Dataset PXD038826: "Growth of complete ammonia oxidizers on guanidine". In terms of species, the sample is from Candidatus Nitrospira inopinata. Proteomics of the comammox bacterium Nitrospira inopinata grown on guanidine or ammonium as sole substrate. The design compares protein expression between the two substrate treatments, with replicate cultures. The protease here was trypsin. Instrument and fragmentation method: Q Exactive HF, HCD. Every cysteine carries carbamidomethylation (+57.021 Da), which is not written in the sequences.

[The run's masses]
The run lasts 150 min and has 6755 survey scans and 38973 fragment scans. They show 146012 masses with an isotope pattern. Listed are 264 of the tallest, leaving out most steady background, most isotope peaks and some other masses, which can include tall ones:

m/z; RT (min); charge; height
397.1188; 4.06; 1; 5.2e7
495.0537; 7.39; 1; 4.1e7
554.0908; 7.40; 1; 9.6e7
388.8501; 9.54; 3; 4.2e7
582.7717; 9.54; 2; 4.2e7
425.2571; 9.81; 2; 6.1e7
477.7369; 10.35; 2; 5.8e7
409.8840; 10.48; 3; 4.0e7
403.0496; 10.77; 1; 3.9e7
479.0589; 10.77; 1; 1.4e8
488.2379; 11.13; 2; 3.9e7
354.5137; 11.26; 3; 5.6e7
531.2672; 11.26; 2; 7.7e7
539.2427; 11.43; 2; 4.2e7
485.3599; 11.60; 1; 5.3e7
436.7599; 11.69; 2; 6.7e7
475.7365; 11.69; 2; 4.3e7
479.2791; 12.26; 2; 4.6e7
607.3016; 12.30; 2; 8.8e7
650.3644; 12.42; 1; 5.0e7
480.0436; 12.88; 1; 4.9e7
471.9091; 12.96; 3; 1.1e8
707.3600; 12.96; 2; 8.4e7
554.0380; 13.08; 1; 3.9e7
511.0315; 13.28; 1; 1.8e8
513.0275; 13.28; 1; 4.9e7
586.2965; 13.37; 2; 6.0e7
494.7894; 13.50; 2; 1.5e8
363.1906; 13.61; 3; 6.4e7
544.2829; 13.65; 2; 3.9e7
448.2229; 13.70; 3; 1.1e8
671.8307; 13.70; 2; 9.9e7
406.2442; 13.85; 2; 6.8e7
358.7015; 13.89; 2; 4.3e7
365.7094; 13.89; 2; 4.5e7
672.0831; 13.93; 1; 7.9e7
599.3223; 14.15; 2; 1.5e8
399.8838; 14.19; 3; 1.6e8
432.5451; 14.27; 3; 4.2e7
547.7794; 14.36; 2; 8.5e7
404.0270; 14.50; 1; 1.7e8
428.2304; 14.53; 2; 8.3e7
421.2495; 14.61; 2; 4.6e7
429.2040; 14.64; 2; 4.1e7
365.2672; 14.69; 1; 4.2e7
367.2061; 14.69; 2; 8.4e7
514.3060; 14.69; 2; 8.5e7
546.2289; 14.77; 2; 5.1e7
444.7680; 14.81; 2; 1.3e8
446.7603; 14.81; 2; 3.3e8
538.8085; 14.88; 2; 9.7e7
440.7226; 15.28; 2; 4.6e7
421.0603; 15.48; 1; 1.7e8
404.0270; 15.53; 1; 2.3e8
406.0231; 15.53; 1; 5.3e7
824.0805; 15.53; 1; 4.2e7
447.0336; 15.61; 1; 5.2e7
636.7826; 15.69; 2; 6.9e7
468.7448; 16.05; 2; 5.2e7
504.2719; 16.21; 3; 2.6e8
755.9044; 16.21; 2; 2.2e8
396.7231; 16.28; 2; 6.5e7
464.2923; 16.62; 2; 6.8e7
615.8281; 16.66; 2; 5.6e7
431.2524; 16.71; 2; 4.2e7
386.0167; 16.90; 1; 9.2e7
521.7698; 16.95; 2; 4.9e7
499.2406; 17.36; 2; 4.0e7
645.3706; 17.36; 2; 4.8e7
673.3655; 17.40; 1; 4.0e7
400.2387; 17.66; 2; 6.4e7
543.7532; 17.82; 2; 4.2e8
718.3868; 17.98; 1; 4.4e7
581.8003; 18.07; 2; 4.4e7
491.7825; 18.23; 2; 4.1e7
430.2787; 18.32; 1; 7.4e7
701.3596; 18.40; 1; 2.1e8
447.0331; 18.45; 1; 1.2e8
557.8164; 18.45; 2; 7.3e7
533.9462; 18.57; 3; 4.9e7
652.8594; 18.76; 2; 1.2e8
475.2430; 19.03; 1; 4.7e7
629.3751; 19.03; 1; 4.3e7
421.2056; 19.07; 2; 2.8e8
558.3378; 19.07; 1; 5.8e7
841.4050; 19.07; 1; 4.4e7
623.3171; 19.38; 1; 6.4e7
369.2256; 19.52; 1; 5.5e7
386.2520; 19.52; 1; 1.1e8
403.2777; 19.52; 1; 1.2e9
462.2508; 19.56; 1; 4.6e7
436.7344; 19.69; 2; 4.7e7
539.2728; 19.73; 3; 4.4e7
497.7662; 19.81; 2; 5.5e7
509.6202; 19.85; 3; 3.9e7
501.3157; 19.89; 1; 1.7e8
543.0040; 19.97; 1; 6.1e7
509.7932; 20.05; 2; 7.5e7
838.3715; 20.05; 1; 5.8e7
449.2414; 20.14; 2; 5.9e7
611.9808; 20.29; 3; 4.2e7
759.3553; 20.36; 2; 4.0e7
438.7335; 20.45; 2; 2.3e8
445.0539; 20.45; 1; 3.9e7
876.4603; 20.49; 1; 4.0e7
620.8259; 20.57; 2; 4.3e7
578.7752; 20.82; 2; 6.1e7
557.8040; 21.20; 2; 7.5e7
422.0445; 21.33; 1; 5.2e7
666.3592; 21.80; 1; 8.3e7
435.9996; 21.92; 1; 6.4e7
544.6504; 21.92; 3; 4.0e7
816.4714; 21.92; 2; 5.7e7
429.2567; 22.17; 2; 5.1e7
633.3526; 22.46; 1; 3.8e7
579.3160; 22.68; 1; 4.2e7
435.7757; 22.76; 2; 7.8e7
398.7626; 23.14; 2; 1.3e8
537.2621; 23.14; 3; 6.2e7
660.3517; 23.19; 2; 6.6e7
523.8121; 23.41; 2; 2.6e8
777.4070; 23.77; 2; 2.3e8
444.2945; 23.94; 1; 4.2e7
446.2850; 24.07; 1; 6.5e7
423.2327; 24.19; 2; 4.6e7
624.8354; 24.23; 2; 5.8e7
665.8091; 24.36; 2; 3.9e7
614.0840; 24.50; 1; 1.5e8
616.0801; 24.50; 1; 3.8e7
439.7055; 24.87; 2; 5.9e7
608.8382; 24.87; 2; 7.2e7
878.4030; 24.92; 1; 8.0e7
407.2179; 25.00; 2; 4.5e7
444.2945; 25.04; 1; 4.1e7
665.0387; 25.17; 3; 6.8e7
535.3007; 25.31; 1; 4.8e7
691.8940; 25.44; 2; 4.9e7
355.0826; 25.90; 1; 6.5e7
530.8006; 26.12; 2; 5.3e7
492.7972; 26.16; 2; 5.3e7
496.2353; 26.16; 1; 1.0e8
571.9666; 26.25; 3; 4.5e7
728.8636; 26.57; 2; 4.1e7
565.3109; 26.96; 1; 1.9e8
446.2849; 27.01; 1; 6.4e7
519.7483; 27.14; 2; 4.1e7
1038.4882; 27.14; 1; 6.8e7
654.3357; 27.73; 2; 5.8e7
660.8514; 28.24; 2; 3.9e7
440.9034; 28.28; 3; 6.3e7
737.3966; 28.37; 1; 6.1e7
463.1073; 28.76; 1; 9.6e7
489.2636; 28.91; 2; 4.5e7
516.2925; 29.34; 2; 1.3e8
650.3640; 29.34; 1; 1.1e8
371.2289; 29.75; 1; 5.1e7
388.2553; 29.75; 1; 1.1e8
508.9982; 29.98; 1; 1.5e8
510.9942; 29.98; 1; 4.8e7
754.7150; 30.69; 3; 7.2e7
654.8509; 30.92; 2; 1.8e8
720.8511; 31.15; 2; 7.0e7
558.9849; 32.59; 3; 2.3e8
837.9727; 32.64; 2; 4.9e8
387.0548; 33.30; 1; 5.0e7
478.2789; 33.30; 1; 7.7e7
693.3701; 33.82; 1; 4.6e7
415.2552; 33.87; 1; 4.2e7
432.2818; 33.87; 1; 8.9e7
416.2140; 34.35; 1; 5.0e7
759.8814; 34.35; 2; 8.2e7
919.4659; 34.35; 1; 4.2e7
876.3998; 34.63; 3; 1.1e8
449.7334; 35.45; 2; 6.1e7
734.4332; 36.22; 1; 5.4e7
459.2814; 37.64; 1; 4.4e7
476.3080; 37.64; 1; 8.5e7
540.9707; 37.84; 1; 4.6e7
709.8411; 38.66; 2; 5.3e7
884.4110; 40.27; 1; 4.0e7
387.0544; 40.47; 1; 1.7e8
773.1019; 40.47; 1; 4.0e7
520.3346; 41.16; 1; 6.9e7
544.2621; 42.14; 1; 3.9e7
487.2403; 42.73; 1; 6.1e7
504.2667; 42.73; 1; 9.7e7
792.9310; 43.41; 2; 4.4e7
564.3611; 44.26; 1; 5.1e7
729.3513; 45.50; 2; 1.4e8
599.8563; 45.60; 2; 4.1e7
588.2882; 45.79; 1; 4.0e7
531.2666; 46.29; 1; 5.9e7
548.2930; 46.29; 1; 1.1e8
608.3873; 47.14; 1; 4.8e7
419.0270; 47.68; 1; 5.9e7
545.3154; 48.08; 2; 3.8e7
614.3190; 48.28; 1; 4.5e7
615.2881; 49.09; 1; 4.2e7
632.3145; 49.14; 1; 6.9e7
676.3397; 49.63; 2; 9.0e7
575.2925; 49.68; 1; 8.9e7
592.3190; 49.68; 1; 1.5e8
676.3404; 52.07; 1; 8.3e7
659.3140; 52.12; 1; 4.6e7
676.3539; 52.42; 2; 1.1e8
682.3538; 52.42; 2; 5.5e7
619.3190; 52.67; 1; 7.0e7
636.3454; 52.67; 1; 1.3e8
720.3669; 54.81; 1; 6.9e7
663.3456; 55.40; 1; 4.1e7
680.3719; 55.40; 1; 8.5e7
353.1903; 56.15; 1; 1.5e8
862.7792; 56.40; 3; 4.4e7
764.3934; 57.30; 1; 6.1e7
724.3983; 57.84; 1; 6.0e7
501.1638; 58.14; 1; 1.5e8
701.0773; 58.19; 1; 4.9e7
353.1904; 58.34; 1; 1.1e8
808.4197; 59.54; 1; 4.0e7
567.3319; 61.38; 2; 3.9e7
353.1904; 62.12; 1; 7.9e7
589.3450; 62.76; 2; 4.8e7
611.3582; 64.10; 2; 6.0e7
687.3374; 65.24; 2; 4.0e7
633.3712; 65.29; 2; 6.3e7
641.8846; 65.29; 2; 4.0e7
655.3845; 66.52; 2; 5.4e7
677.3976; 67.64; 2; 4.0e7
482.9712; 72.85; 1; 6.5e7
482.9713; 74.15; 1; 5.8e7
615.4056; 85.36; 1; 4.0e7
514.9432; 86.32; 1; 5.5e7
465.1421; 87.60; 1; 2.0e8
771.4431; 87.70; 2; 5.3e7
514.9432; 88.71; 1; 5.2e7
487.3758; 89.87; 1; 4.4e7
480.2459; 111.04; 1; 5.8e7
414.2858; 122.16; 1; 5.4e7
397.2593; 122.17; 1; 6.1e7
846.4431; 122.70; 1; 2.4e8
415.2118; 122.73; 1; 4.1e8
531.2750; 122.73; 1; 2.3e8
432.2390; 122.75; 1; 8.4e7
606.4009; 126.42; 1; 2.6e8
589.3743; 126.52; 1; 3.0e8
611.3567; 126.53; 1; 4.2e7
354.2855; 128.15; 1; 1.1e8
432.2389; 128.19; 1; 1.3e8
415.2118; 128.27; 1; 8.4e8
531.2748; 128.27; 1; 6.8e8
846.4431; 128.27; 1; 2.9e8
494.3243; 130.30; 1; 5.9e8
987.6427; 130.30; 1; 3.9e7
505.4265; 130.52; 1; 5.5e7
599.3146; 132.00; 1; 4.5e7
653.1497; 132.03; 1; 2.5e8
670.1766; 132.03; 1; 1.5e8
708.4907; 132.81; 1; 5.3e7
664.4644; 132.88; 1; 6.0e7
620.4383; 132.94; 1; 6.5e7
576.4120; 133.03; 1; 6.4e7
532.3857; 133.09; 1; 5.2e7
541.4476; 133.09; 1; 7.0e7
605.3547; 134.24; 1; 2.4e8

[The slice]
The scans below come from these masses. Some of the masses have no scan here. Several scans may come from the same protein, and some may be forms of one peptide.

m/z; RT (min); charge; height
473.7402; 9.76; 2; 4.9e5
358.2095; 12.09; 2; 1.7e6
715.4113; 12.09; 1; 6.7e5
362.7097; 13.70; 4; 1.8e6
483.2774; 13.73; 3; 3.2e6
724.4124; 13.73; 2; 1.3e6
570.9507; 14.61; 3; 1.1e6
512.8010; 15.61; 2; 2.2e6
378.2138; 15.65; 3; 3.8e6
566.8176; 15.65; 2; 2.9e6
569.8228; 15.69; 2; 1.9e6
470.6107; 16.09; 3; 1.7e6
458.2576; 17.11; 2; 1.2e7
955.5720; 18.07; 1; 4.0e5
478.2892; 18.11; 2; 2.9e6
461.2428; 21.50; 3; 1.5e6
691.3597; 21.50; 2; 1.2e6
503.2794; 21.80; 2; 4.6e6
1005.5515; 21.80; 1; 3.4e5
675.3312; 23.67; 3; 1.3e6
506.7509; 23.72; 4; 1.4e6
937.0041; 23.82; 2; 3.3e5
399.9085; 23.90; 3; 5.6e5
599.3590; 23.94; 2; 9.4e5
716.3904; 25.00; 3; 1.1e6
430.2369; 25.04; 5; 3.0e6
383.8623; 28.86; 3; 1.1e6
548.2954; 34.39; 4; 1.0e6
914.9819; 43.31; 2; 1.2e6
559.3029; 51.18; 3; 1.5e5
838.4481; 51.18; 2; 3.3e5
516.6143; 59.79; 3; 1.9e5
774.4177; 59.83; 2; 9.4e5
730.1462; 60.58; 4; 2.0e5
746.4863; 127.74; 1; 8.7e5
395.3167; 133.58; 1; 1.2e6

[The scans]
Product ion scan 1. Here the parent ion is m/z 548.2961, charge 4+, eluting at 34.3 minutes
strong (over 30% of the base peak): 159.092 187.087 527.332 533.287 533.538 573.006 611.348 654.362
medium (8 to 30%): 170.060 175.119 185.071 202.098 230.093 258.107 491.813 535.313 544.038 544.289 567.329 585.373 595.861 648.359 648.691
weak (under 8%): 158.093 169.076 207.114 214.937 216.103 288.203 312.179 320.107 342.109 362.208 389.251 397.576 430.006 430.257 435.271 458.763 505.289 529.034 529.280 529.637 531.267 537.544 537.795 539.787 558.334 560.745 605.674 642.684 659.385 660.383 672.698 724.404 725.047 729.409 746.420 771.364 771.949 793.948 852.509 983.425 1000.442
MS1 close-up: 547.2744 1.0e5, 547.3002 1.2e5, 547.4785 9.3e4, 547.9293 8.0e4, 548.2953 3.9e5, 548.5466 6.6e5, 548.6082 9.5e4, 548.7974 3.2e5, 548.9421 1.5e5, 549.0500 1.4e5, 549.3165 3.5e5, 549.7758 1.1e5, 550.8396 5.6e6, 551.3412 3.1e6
Marked peaks: y1 +R 175.12; y2 +L 288.20; y3 +T 389.25; y5 +PV 585.37; y7++ +QR 435.27; y8++ +I 491.81; y9++ +A 527.33; y10++ +H 595.86; y10+++ 397.58; y11++ +E 660.38; y13+++ +RQ 535.31; y14+++ +I 573.01; y14++++ 430.01; y15+++ +D 611.35; y15++++ 458.76; y16+++ +E 654.36; b1 +(carb)-W 230.09; b7 1000.44; y1-NH3 158.09; y7-NH3 852.51; y13-NH3++ 793.95; b7-NH3 983.43; b8-NH3++ 560.75; a1 202.10; precursor-NH3++++ 544.04; int QE 258.11; immonium W 159.09; y14++++ M+1 430.26; precursor-NH3++++ M+1 544.29
Candidate: (carb)-WEDIRQEHAIQRPVTLR
Assignment confidence: 70%

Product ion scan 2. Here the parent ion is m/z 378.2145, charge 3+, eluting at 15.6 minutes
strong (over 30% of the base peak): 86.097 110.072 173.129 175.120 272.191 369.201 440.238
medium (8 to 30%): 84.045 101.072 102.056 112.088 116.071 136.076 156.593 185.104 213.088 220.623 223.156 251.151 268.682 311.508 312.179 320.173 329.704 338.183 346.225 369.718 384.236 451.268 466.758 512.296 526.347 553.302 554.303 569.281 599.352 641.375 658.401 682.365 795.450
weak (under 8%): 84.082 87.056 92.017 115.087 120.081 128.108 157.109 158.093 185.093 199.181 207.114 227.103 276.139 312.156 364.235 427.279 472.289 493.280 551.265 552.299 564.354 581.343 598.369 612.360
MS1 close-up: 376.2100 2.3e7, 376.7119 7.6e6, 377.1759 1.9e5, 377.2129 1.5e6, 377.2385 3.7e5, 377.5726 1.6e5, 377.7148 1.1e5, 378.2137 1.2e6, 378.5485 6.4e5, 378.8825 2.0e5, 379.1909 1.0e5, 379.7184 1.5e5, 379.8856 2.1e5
Marked peaks: y1 +R 175.12; y2 +H 312.18; y2++ 156.59; y3 +G 369.20; y3++ 185.10; y4 +A 440.24; y4++ 220.62; y5 +E 569.28; y6 +L 682.37; y7 +L 795.45; y8++ +H 466.76; y8+++ 311.51; b3 +SIH 338.18; b4 +L 451.27; b5 +L 564.35; y1-H2O 157.11; y1-NH3 158.09; y5-H2O 551.27; y5-H2O++ 276.14; b3-H2O 320.17; a2 173.13; int IH-CO 223.16; int IH 251.15; int IHL 364.24; int HLLE 493.28; immonium E-H2O 84.05; immonium L/I 86.10; immonium E 102.06; immonium H 110.07; immonium R-NH3 112.09
Candidate: SIHLLEAGHR
Assignment confidence: 99%

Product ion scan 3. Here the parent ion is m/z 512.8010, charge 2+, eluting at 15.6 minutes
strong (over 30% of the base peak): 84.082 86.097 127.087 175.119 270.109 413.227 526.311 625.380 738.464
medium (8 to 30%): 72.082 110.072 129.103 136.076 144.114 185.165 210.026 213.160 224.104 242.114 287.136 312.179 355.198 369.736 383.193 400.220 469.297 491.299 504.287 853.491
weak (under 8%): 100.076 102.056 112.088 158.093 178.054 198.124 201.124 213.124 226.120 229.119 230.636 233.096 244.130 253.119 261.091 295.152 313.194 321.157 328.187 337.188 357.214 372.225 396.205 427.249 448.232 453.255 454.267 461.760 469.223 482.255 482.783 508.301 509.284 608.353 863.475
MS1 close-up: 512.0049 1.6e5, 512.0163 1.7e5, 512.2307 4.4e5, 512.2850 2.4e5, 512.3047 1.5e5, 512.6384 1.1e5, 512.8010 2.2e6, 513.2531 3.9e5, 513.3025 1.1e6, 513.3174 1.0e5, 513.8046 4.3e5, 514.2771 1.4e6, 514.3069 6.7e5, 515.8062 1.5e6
Marked peaks: y1 +R 175.12; y2 +H 312.18; y3 +T 413.23; y4 +L 526.31; y5 +V 625.38; y5++ 313.19; y6 +I 738.46; y6++ 369.74; y7 +D 853.49; y7++ 427.25; b2 +K(carb)D 287.14; b3 +I 400.22; b6++ +VLT 357.21; y1-NH3 158.09; y2-NH3 295.15; y4-H2O 508.30; y4-NH3 509.28; y5-NH3 608.35; b2-NH3 270.11; b3-NH3 383.19; a1 144.11; a3 372.23; precursor-NH3++ 504.29; int IV-CO 185.17; int DI-CO 201.12; int IV 213.16; int DI 229.12; int DIV 328.19; immonium V 72.08; immonium L/I 86.10; immonium H 110.07; immonium R-NH3 112.09
Candidate: K(carb)DIVLTHR
Assignment confidence: 70%
Next best: (carb)-KDIVLTHR 20%
The doubt is over which residue is modified.

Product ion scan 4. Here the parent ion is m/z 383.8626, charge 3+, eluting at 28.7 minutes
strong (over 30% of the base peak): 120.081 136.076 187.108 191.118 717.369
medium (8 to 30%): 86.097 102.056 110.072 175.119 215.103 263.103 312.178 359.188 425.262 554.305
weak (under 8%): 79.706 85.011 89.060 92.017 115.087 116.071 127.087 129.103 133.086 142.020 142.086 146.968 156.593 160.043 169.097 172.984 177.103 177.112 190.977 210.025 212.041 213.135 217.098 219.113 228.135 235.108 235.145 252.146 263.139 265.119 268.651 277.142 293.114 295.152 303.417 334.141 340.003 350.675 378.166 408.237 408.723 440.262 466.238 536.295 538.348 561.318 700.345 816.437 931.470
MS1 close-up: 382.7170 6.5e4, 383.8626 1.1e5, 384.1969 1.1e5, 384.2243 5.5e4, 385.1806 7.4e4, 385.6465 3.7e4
Marked peaks: y1 +R 175.12; y2 +H 312.18; y2++ 156.59; y3 +L 425.26; y3++ 213.14; y4 +E 554.31; y5 +Y 717.37; y5++ 359.19; y6 +V 816.44; y6++ 408.72; y7 +D 931.47; y7++ 466.24; b2 +AF 219.11; b3 +D 334.14; y2-NH3 295.15; y3-NH3 408.24; y4-H2O 536.30; y4-H2O++ 268.65; y5-NH3 700.35; y5-NH3++ 350.68; a2 191.12; int DV-CO 187.11; int DV 215.10; int FD-CO 235.11; int VY-CO 235.15; int FD 263.10; int VY 263.14; int YE-CO 265.12; int YE 293.11; int DVY 378.17; immonium L/I 86.10; immonium E 102.06; immonium H 110.07; immonium F 120.08; immonium Y 136.08
Candidate: AFDVYELHR
Assignment confidence: 99%

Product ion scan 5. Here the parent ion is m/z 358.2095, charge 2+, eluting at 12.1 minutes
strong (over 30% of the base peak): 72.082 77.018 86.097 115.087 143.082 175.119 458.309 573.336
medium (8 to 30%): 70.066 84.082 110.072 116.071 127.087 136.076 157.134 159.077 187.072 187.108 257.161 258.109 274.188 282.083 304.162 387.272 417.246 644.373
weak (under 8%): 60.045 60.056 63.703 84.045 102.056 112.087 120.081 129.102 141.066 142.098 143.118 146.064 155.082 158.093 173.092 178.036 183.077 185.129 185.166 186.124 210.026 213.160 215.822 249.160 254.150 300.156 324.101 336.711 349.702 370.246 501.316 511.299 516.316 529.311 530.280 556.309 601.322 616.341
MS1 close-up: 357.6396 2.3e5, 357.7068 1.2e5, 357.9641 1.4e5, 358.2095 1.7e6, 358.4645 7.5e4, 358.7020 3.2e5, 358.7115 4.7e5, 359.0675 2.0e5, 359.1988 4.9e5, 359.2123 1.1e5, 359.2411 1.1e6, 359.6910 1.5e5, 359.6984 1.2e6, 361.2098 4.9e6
Marked peaks: y1 +R 175.12; y2 +V 274.19; y3 +I 387.27; y4 +A 458.31; y5 +D 573.34; y6 +A 644.37; b2 +AA 143.08; b3 +D 258.11; y1-NH3 158.09; y2-NH3 257.16; y3-NH3 370.25; y5-NH3 556.31; a2 115.09; int AI-CO 157.13; int AD-CO 159.08; int AI 185.13; int IV-CO 185.17; int AD 187.07; int IV 213.16; int DAI 300.16; immonium V 72.08; immonium L/I 86.10; immonium R-NH3 112.09
Candidate: AADAIVR
Assignment confidence: 90%
Next best: AADALVR 5%
These differ only by I and L, which have the same mass.

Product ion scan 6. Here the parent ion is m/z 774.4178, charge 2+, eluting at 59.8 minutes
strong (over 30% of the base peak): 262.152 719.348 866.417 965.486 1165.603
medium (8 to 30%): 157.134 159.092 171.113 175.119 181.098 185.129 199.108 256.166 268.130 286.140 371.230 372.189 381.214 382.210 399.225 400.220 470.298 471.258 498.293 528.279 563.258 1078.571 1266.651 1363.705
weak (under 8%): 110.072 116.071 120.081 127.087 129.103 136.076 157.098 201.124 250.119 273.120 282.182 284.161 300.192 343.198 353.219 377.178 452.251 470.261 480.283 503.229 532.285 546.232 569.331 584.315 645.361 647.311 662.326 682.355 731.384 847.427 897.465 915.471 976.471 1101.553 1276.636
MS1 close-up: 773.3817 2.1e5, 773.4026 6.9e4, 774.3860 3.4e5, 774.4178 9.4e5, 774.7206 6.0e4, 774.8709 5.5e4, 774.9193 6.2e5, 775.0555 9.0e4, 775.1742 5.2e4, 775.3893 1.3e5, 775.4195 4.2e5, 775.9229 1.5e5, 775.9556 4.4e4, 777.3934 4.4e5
Marked peaks: y1 +R 175.12; y2 +S 262.15; y3 +D 377.18; y4 +W 563.26; y5 +V 662.33; y6 +G 719.35; y7 +F 866.42; y8 +V 965.49; y9 +L 1078.57; y10 +S 1165.60; y11 +T 1266.65; y12 +P 1363.71; y12++ 682.36; b2 +IA 185.13; b3 +P 282.18; b5 +TS 470.26; y4-NH3 546.23; b5-H2O 452.25; a2 157.13; int GV-CO 129.10; int GV 157.10; int PT-CO 171.11; int PT-H2O 181.10; int PT 199.11; int SL 201.12; int PTS-H2O 268.13; int PTS 286.14; int SLV 300.19; int PTSL 399.23; int PTSLV 498.29; int PTSLVF 645.36; immonium F 120.08; immonium W 159.09
Candidate: IAPTSLVFGVWDSR
Assignment confidence: 99%

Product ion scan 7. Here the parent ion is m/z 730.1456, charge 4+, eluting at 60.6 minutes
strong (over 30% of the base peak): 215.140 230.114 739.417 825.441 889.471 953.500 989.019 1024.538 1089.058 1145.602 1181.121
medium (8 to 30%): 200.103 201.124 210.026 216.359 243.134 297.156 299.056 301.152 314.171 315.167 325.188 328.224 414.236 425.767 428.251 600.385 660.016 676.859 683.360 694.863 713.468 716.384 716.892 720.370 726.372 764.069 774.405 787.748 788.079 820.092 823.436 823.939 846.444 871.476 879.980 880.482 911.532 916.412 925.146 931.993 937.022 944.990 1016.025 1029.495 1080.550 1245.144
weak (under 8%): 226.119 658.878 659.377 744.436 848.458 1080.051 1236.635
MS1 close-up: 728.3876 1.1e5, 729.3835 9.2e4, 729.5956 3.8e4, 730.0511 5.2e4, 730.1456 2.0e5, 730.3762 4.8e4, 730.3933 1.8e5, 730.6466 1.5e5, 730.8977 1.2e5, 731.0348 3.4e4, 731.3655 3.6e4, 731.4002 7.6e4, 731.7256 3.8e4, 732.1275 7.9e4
Marked peaks: y5 600.39; y6 +L 713.47; y7++ +H 425.77; y12++ 739.42; y14++ +GD 825.44; y15++ +Q 889.47; y16++ +Q 953.50; y17++ +A 989.02; y18++ +A 1024.54; y18+++ 683.36; y19++ +E 1089.06; y19+++ 726.37; y20++ +L 1145.60; y20+++ 764.07; y21++ +A 1181.12; y21+++ 787.75; y22++ +Q 1245.14; b2 +TL 215.14; b3 +I 328.22; y16-NH3++ 944.99; y18-NH3++ 1016.03; y19-H2O++ 1080.05; y19-NH3++ 1080.55; y22-NH3++ 1236.64; int QA 200.10; int TQ 230.11; int LE 243.13; int TQA 301.15; int ALE 314.17; int ITQA 414.24; y21+++ M+1 788.08
Candidate: TLITQALEAAQQGDNREVEHLVNLVR
Assignment confidence: 99%

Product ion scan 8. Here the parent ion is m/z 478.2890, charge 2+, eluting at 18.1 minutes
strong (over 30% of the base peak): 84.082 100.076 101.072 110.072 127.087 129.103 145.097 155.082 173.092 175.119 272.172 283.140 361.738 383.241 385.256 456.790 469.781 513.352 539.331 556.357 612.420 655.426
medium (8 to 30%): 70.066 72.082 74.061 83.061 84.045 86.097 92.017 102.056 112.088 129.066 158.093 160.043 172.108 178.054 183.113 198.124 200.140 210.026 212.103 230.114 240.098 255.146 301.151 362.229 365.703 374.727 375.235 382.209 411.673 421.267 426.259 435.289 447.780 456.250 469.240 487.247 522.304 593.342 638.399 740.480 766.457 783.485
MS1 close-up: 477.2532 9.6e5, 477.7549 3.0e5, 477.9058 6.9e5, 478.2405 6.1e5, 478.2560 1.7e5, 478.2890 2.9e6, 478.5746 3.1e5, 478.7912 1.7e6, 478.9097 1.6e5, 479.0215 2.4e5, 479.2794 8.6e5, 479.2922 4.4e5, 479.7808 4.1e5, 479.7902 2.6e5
Marked peaks: y1 +R 175.12; y2 +P 272.17; y3 +L 385.26; y4 +K(carb) 556.36; y5 +V 655.43; y6 +Q 783.49; b2 +AT 173.09; b3 +Q 301.15; y1-NH3 158.09; y2-NH3 255.15; y4-NH3 539.33; y5-NH3 638.40; y6-NH3 766.46; b2-H2O 155.08; b3-H2O 283.14; b4-H2O 382.21; a2 145.10; int TQ-H2O 212.10; int TQ 230.11; immonium P 70.07; immonium V 72.08; immonium T 74.06; immonium Q-NH3 84.05; immonium L/I 86.10; immonium Q 101.07; immonium R-NH3 112.09
Candidate: ATQVK(carb)LPR
Assignment confidence: 90%

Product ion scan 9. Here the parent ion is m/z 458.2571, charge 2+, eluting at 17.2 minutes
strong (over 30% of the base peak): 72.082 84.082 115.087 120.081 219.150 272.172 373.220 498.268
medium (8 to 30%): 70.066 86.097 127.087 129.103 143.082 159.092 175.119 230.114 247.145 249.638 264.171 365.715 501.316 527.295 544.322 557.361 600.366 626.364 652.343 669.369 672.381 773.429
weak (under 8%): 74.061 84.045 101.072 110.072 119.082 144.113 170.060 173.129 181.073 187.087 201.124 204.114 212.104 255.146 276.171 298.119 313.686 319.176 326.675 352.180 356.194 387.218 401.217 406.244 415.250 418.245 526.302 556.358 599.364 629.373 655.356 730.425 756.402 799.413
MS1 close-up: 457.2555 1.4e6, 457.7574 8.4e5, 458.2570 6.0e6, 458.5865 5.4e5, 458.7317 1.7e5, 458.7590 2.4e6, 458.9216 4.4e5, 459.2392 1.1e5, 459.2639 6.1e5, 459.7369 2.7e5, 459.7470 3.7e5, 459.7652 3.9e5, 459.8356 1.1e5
Marked peaks: none
Candidate: no confident match

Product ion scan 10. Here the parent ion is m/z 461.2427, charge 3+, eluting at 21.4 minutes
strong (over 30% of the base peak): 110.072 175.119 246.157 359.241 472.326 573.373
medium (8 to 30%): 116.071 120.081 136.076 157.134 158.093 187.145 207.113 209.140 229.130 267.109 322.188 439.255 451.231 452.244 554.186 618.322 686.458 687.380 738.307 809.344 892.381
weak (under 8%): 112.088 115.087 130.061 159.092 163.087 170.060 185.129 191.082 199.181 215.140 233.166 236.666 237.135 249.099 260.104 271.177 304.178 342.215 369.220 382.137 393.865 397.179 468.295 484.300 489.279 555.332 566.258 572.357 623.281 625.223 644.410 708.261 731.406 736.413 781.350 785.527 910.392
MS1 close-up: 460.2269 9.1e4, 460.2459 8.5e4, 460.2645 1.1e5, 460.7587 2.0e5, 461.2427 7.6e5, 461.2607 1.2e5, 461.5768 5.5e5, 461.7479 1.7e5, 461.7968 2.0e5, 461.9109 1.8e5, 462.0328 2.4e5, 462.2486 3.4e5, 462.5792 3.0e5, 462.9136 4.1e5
Marked peaks: y1 +R 175.12; y2 +A 246.16; y3 +L 359.24; y4 +L 472.33; y4++ 236.67; y5 +T 573.37; y6 +A 644.41; b2 +AI 185.13; b3 +H 322.19; b4 +E 451.23; b5 +N(deam) 566.26; b6 +G 623.28; b7 +D 738.31; b8 +A 809.34; b9 +T 910.39; y1-NH3 158.09; y2-NH3 229.13; y3-NH3 342.22; b3-H2O 304.18; b9-H2O 892.38; a2 157.13; a8 781.35; int TL-CO 187.15; int TL 215.14; int HE-H2O 249.10; int HE 267.11; int HEN(deam) 382.14; immonium H 110.07; immonium R-NH3 112.09
Candidate: AIHEN(deam)GDATLLAR
Assignment confidence: 99%

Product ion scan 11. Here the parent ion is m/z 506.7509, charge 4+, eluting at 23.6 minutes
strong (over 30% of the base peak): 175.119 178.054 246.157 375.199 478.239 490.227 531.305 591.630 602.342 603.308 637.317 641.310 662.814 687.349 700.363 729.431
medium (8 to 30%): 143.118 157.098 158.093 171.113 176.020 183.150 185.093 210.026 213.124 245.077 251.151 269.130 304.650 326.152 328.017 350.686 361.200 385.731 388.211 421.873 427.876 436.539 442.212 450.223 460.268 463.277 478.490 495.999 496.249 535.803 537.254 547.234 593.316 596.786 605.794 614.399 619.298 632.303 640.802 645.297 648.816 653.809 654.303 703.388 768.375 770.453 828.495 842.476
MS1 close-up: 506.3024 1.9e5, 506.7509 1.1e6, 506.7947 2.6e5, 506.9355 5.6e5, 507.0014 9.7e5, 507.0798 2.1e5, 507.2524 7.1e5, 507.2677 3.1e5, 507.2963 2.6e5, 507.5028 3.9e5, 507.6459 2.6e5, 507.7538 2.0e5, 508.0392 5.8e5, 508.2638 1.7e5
Marked peaks: y1 +R 175.12; y2 +A 246.16; y3 +E 375.20; y4 +D 490.23; y5 +L 603.31; y6 +P 700.36; y6++ 350.69; y9++ +RLT 535.80; y10++ +D 593.32; y12++ +GM 687.35; y15+++ +RQD 591.63; y16+++ +H 637.32; y16++++ 478.24; b5++ 326.15; b11++ 662.81; b11+++ 442.21; y1-NH3 158.09; b9-NH3++ 547.23; b11-H2O++ 653.81; b11-NH3++ 654.30; int DE 245.08; int HRQD 537.25; y16++++ M+1 478.49
Candidate: (carb)-AHRQDGMDRLTPLDEAR
Assignment confidence: 75%

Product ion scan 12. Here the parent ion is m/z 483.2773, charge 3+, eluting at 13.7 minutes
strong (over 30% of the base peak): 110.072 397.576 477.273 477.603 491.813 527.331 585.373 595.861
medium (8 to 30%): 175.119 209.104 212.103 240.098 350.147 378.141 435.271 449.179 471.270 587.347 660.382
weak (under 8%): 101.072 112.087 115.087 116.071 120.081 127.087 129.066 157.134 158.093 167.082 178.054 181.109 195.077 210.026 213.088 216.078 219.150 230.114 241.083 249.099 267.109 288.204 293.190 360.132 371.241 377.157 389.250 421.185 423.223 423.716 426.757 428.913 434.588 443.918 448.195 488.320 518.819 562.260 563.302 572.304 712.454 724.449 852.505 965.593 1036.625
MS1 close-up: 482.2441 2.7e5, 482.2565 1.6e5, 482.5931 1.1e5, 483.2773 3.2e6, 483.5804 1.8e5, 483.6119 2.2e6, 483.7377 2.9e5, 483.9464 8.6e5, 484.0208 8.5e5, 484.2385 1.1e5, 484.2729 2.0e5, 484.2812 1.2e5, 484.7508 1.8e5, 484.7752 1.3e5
Marked peaks: y1 +R 175.12; y2 +L 288.20; y3 +T 389.25; y4 +V 488.32; y5 +P 585.37; y5++ 293.19; y6++ +R 371.24; y7++ +Q 435.27; y8++ +I 491.81; y9++ +A 527.33; y10++ +H 595.86; y10+++ 397.58; y11++ +E 660.38; y1-NH3 158.09; y6-NH3 724.45; y7-NH3 852.51; y7-NH3++ 426.76; y8-NH3 965.59; y9-NH3 1036.63; y9-NH3++ 518.82; y10-NH3++ 587.35; b2-H2O 240.10; b2-NH3 241.08; b3-H2O 377.16; b3-NH3 378.14; b4-H2O 448.20; b4-NH3 449.18; b5-NH3 562.26; b7-H2O++ 423.22; b7-NH3++ 423.72; b10-NH3++ 572.30; a1 101.07; a2 230.11; precursor-H2O+++ 477.27; precursor-NH3+++ 477.60; int HA-CO 181.11; int HA 209.10; int EH-H2O 249.10; int EH 267.11; immonium H 110.07; immonium R-NH3 112.09
Candidate: QEHAIQRPVTLR
Assignment confidence: 99%

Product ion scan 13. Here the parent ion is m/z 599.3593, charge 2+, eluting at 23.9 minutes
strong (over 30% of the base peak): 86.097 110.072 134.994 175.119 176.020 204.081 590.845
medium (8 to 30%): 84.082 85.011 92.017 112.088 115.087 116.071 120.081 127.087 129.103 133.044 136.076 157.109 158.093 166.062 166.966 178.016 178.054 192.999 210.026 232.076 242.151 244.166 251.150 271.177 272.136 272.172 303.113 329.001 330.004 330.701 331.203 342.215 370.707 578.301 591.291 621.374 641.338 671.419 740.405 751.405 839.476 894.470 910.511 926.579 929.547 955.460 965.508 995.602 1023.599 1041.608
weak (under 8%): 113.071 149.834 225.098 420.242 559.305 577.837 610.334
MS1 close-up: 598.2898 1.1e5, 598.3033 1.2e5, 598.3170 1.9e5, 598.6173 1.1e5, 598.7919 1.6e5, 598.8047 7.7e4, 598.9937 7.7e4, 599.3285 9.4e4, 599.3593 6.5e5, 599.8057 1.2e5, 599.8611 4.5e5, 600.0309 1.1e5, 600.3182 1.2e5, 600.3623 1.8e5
Marked peaks: y1 +R 175.12; y6 671.42; y9 +AAL 926.58; y10 +D 1041.61; b2 +RD 272.14; b6 641.34; b7 +V 740.41; b7++ 370.71; b8 +V 839.48; b8++ 420.24; b9 +A 910.51; b10 +I 1023.60; y1-H2O 157.11; y1-NH3 158.09; y2-NH3 271.18; y3-NH3 342.22; a10 995.60; precursor-NH3++ 590.85; immonium L/I 86.10; immonium R-NH3 112.09
Candidate: RDAALNVVAIR
Assignment confidence: 99%

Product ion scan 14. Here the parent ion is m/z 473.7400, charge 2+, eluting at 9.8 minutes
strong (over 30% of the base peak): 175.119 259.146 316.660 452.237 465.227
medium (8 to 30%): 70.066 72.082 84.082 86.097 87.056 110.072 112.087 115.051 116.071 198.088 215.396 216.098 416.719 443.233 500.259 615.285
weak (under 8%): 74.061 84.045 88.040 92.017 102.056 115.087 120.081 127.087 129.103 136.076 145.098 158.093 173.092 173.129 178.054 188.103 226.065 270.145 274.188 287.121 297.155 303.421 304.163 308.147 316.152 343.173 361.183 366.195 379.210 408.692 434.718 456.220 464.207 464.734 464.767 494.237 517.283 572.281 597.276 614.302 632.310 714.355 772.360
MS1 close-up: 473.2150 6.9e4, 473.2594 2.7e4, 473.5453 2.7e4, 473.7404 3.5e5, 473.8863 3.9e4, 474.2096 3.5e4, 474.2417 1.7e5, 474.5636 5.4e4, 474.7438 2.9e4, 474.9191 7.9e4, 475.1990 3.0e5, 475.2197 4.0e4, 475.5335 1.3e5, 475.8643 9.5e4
Marked peaks: y1 +R 175.12; y2 +E 304.16; y4 +GR 517.28; y4++ 259.15; y5 +D 632.31; y5++ 316.66; y6++ +V 366.20; y7++ +T 416.72; b1 +(carb)-A 115.05; b2 +T 216.10; b7 772.36; y1-NH3 158.09; y3-NH3 443.23; y4-NH3 500.26; y5-H2O 614.30; y5-NH3 615.29; y5-NH3++ 308.15; y6-NH3 714.36; b2-H2O 198.09; b3-H2O 297.16; a1 87.06; a2 188.10; precursor-H2O++ 464.73; precursor-NH3++ 465.23; int TVD 316.15; int GRE 343.17; immonium V 72.08; immonium T 74.06; immonium E-H2O 84.05; immonium D 88.04; immonium E 102.06; immonium R-NH3 112.09
Candidate: (carb)-ATVDGRER
Assignment confidence: 90%

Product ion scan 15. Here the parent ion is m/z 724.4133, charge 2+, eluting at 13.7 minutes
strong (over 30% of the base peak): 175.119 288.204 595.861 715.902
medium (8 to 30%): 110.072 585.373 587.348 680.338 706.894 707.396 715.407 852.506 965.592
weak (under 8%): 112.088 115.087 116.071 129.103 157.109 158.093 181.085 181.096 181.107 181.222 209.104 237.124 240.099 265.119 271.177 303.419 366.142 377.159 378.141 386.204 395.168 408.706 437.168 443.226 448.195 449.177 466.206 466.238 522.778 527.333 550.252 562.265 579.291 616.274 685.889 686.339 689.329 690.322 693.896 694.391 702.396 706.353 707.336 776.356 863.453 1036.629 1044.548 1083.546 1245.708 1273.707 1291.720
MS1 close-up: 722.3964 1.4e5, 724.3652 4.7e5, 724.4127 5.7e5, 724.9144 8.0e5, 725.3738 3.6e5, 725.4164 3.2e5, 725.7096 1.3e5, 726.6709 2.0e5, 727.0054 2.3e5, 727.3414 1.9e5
Same neutral mass as scan 12, at another charge and at about the same time. Recurring here: scan 12's y1, y2, y5, y9++ and y10++.
Marked peaks: y1 +R 175.12; y2 +L 288.20; y5 +PVT 585.37; y9++ 527.33; y10++ +H 595.86; b3 +QEH 395.17; b4 +A 466.21; b5 +I 579.29; b7 +QR 863.45; b11 1273.71; y1-H2O 157.11; y1-NH3 158.09; y2-NH3 271.18; y7-NH3 852.51; y8-NH3 965.59; y9-NH3 1036.63; y10-NH3++ 587.35; b2-H2O 240.10; b3-H2O 377.16; b3-NH3 378.14; b4-H2O 448.20; b4-NH3 449.18; b5-NH3 562.27; b6-NH3 690.32; a11 1245.71; precursor-H2O++ 715.41; precursor-NH3++ 715.90; int HA-CO 181.11; int HA 209.10; immonium H 110.07; immonium R-NH3 112.09
Candidate: QEHAIQRPVTLR
Assignment confidence: 99%

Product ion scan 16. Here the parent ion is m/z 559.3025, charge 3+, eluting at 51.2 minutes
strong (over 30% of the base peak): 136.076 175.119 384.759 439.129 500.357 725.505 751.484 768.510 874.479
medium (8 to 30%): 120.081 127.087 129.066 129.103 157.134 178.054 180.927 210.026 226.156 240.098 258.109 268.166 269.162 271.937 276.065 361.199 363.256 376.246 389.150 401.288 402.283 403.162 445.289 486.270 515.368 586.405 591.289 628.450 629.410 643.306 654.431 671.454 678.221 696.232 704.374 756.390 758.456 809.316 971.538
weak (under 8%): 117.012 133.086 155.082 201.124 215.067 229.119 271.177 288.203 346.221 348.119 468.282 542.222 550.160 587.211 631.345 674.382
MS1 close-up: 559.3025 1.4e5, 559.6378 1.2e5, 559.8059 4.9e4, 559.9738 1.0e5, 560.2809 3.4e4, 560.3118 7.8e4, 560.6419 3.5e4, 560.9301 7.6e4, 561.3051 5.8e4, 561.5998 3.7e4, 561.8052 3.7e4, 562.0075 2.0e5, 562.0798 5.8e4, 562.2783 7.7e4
Marked peaks: y1 +R 175.12; y2 +I 288.20; y3 +I 401.29; y4 +V 500.36; y5 +K(carb) 671.45; y6 +P 768.51; y6++ 384.76; b2 +EQ 258.11; b5 +YCD 696.23; b6 +L 809.32; y2-NH3 271.18; y5-NH3 654.43; y6-NH3 751.48; y6-NH3++ 376.25; b2-H2O 240.10; b3-H2O 403.16; b5-H2O 678.22; int DL-CO 201.12; int DL 229.12; int PK(carb) 269.16; int CD 276.07; int CDL 389.15; int YCD 439.13; immonium Y 136.08
Candidate: EQYCDLVPK(carb)VIIR
Assignment confidence: 90%

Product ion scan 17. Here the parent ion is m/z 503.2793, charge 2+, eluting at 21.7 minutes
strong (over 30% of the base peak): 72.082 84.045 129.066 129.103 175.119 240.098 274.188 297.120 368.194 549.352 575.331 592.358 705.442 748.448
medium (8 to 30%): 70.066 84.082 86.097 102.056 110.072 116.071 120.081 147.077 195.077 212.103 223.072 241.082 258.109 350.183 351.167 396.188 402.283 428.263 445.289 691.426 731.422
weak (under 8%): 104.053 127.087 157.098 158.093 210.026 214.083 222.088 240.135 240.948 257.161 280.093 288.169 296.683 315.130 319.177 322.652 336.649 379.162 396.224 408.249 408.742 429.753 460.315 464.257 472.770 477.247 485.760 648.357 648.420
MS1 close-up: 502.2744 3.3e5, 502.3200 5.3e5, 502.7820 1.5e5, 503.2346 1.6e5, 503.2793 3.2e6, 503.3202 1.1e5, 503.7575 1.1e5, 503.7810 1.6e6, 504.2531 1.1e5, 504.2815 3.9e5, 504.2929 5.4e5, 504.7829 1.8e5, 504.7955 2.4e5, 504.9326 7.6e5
Marked peaks: y1 +R 175.12; y2 +V 274.19; y3 +K(carb) 445.29; y4 +F 592.36; y4++ 296.68; y5 +V 691.43; y6 +G 748.45; b2 +EQ 258.11; b3 +G 315.13; y1-NH3 158.09; y2-NH3 257.16; y3-NH3 428.26; y4-NH3 575.33; y4-NH3++ 288.17; y6-NH3 731.42; b2-H2O 240.10; b2-NH3 241.08; b3-H2O 297.12; b4-H2O 396.19; a1 102.06; int GV-CO 129.10; int GV 157.10; int FK(carb) 319.18; immonium V 72.08; immonium E-H2O 84.05; immonium F 120.08
Candidate: EQGVFK(carb)VR
Assignment confidence: 90%

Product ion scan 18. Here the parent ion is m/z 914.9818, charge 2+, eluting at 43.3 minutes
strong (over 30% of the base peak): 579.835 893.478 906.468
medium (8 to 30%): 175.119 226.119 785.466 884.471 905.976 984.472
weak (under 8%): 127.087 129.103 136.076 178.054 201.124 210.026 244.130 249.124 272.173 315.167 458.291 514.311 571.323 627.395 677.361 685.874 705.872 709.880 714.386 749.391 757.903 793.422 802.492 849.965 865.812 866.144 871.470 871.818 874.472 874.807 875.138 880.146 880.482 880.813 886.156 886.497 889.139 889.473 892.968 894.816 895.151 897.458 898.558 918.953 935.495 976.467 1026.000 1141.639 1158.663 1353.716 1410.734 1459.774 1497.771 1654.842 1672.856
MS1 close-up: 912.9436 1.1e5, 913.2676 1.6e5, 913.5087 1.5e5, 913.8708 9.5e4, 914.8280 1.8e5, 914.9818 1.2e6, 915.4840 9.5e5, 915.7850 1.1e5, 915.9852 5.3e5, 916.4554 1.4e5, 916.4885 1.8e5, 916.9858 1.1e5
Marked peaks: y1 +R 175.12; y7 802.49; y8++ +I 458.29; y10 +NE 1158.66; y10++ 579.84; y12++ +PD 685.87; y13++ +G 714.39; y14++ +S 757.90; y15++ +A 793.42; y16++ +L 849.97; b2 +(carb)-SL 244.13; b3 +A 315.17; b16 1654.84; y4-NH3 514.31; y5-NH3 627.40; y7-NH3 785.47; y8-NH3 898.56; y10-NH3 1141.64; y10-NH3++ 571.32; y12-NH3 1353.72; y12-NH3++ 677.36; y13-NH3 1410.73; y13-NH3++ 705.87; y14-NH3 1497.77; y14-NH3++ 749.39; b2-H2O 226.12; precursor-H2O++ 905.98; precursor-NH3++ 906.47; int LS 201.12
Candidate: (carb)-SLASGPDNEIGTLSLRR
Assignment confidence: 90%

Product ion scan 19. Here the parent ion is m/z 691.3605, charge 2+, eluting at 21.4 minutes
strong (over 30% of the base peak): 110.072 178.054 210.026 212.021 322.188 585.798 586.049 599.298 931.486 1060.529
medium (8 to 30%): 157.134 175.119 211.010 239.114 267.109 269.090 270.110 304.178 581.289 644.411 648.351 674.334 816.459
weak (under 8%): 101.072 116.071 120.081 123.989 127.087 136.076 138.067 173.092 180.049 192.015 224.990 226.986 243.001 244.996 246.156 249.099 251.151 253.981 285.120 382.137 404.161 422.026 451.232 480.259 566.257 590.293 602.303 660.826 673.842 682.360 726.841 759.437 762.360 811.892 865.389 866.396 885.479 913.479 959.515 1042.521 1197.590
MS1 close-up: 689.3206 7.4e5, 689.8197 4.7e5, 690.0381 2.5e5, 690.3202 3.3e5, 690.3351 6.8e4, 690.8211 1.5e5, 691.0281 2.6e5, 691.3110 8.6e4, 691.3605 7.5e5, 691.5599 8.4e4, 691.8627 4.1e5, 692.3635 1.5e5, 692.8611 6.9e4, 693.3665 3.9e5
The same neutral mass as scan 10, at another charge and at about the same time. Shared peaks include that scan's b3, b4, b5, y1, y2 and y6.
Marked peaks: y1 +R 175.12; y2 +A 246.16; y6 644.41; y7 +D 759.44; y8 +G 816.46; y9 +N(deam) 931.49; y10 +E 1060.53; y11 +H 1197.59; y11++ 599.30; b3 +AIH 322.19; b4 +E 451.23; b5 +N(deam) 566.26; y9-H2O 913.48; y10-H2O 1042.52; y11-H2O++ 590.29; b3-H2O 304.18; a2 157.13; precursor-H2O++ 682.36; int AT 173.09; int HE-CO 239.11; int HE-H2O 249.10; int IH 251.15; int HE 267.11; int HEN(deam) 382.14; immonium H 110.07
Candidate: AIHEN(deam)GDATLLAR
Assignment confidence: 99%

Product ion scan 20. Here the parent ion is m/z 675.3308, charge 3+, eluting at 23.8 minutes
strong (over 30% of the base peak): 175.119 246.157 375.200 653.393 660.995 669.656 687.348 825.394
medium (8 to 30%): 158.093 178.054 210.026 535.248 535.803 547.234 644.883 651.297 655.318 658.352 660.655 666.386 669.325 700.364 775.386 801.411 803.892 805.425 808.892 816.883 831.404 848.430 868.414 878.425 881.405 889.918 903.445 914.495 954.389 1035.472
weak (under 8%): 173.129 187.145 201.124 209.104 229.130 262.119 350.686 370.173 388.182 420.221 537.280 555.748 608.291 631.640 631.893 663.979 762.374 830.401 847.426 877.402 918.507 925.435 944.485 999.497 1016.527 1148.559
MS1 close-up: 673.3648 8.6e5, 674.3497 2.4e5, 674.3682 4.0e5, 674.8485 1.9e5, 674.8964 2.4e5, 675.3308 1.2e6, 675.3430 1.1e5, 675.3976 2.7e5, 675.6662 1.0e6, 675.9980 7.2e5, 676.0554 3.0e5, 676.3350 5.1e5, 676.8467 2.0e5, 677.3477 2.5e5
Marked peaks: none
Candidate: unidentified

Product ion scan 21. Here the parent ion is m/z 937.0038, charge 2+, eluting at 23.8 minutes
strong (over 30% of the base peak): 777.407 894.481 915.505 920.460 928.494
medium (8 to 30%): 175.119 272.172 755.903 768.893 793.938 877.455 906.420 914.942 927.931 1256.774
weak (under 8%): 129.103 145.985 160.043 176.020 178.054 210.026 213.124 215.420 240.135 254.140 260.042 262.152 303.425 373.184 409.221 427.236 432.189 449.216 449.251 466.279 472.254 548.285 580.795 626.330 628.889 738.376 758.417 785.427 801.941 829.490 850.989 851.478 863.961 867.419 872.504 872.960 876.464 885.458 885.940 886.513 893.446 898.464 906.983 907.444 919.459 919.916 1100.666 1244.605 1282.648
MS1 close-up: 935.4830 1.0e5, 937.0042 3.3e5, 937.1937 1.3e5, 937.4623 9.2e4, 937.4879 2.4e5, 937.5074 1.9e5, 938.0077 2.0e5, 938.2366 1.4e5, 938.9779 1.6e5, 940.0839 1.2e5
Marked peaks: y1 +R 175.12; y3 +YA 409.22; y6 +SIE 738.38; y7 +E 867.42; y9++ +HR 580.80; y13++ 793.94; y10-NH3 1244.61; y13-NH3++ 785.43; precursor-NH3++ 928.49
Candidate: K(carb)DIVLTHRESIEYAR
Assignment confidence: 15%
Next best: (carb)-KDIVLTHRESIEYAR 10%
The doubt is over which residue is modified.

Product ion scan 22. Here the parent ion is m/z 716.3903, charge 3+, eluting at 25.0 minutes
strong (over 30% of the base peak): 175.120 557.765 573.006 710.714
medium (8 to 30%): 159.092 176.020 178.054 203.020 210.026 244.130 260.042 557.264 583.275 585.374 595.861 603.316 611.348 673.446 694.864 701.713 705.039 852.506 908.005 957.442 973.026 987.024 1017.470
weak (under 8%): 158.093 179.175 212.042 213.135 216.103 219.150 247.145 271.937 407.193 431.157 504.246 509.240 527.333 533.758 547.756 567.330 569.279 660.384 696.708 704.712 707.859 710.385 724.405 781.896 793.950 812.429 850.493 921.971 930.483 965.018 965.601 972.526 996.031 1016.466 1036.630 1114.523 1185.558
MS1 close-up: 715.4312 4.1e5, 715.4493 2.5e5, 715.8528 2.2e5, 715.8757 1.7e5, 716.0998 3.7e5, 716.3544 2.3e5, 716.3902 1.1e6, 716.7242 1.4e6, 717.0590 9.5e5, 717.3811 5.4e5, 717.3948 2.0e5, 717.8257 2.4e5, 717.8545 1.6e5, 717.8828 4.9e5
Compared with scan 15, this peptide measures about 699.34 Da heavier. Shared peaks include that scan's y1, y5, y9++ and y10++.
Marked peaks: y1 +R 175.12; y5 585.37; y9++ 527.33; y10++ +H 595.86; y11++ +E 660.38; y14+++ +IRQ 573.01; y15+++ +D 611.35; b3 +WED 431.16; b7 957.44; b8++ +H 547.76; b9++ +A 583.28; b12++ +IQR 781.90; b15++ +PVT 930.48; b16++ +L 987.02; y1-NH3 158.09; y7-NH3 852.51; y8-NH3 965.60; y9-NH3 1036.63; y13-NH3++ 793.95; y14-NH3++ 850.49; y15-NH3++ 908.01; y16-NH3++ 972.53; b15-NH3++ 921.97; precursor-H2O+++ 710.39; precursor-NH3+++ 710.71; immonium W 159.09
Candidate: WEDIRQEHAIQRPVTLR
Assignment confidence: 99%

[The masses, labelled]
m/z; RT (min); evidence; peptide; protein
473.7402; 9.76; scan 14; (carb)-ATVDGRER; csb
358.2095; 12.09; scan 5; AADAIVR; csb
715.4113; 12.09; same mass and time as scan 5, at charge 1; AADAIVR; csb
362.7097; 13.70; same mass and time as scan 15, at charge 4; QEHAIQRPVTLR; moeA
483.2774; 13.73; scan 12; QEHAIQRPVTLR; moeA
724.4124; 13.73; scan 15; QEHAIQRPVTLR; moeA
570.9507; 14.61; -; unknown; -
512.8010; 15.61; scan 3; K(carb)DIVLTHR (site uncertain); csb
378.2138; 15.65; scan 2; SIHLLEAGHR; csb
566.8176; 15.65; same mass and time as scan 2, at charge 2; SIHLLEAGHR; csb
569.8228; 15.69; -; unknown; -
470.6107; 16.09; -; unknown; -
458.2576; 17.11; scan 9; unknown; -
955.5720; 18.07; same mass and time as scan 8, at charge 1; ATQVK(carb)LPR; csb
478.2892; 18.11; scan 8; ATQVK(carb)LPR; csb
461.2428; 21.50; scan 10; AIHEN(deam)GDATLLAR; csb
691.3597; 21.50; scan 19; AIHEN(deam)GDATLLAR; csb
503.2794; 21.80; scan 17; EQGVFK(carb)VR; moeA
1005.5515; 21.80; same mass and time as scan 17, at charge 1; EQGVFK(carb)VR; moeA
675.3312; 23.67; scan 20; unknown; -
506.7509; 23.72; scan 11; (carb)-AHRQDGMDRLTPLDEAR (uncertain); moeA, if the peptide is right
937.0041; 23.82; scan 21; K(carb)DIVLTHRESIEYAR (only a guess); csb, if the peptide is right
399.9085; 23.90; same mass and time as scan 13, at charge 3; RDAALNVVAIR; csb
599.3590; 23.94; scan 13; RDAALNVVAIR; csb
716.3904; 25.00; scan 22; WEDIRQEHAIQRPVTLR; moeA
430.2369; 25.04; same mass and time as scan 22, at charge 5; WEDIRQEHAIQRPVTLR; moeA
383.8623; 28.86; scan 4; AFDVYELHR; csb
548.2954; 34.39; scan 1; (carb)-WEDIRQEHAIQRPVTLR (uncertain); moeA, if the peptide is right
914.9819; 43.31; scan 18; (carb)-SLASGPDNEIGTLSLRR; csb
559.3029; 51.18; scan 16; EQYCDLVPK(carb)VIIR; csb
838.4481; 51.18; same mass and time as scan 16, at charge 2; EQYCDLVPK(carb)VIIR; csb
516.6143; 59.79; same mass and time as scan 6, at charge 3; IAPTSLVFGVWDSR; csb
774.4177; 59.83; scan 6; IAPTSLVFGVWDSR; csb
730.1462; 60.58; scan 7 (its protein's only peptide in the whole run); TLITQALEAAQQGDNREVEHLVNLVR; Uncharacterized protein (A0A0S4KUV0) (rests on one peptide)
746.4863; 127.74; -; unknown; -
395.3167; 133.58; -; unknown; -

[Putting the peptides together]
- Scans 2, 3, 4, 5, 6, 8, 10, 13, 14, 16, 18 and 19: 11 peptides of CRISPR-associated protein Csb1 (csb, A0A0S4KVR9, Candidatus Nitrospira). These scans cover residues 80-117, 131-165, 173-181, 231-258 and 302-309 of its 387 residues. Scan 21 may belong here too.
- Scans 12, 15, 17 and 22: 3 peptides of Molybdopterin molybdenumtransferase (moeA, A0A0S4KUD7, Candidatus Nitrospira). These scans cover residues 68-84 and 364-371 of its 434 residues. Scans 1 and 11 may belong here too.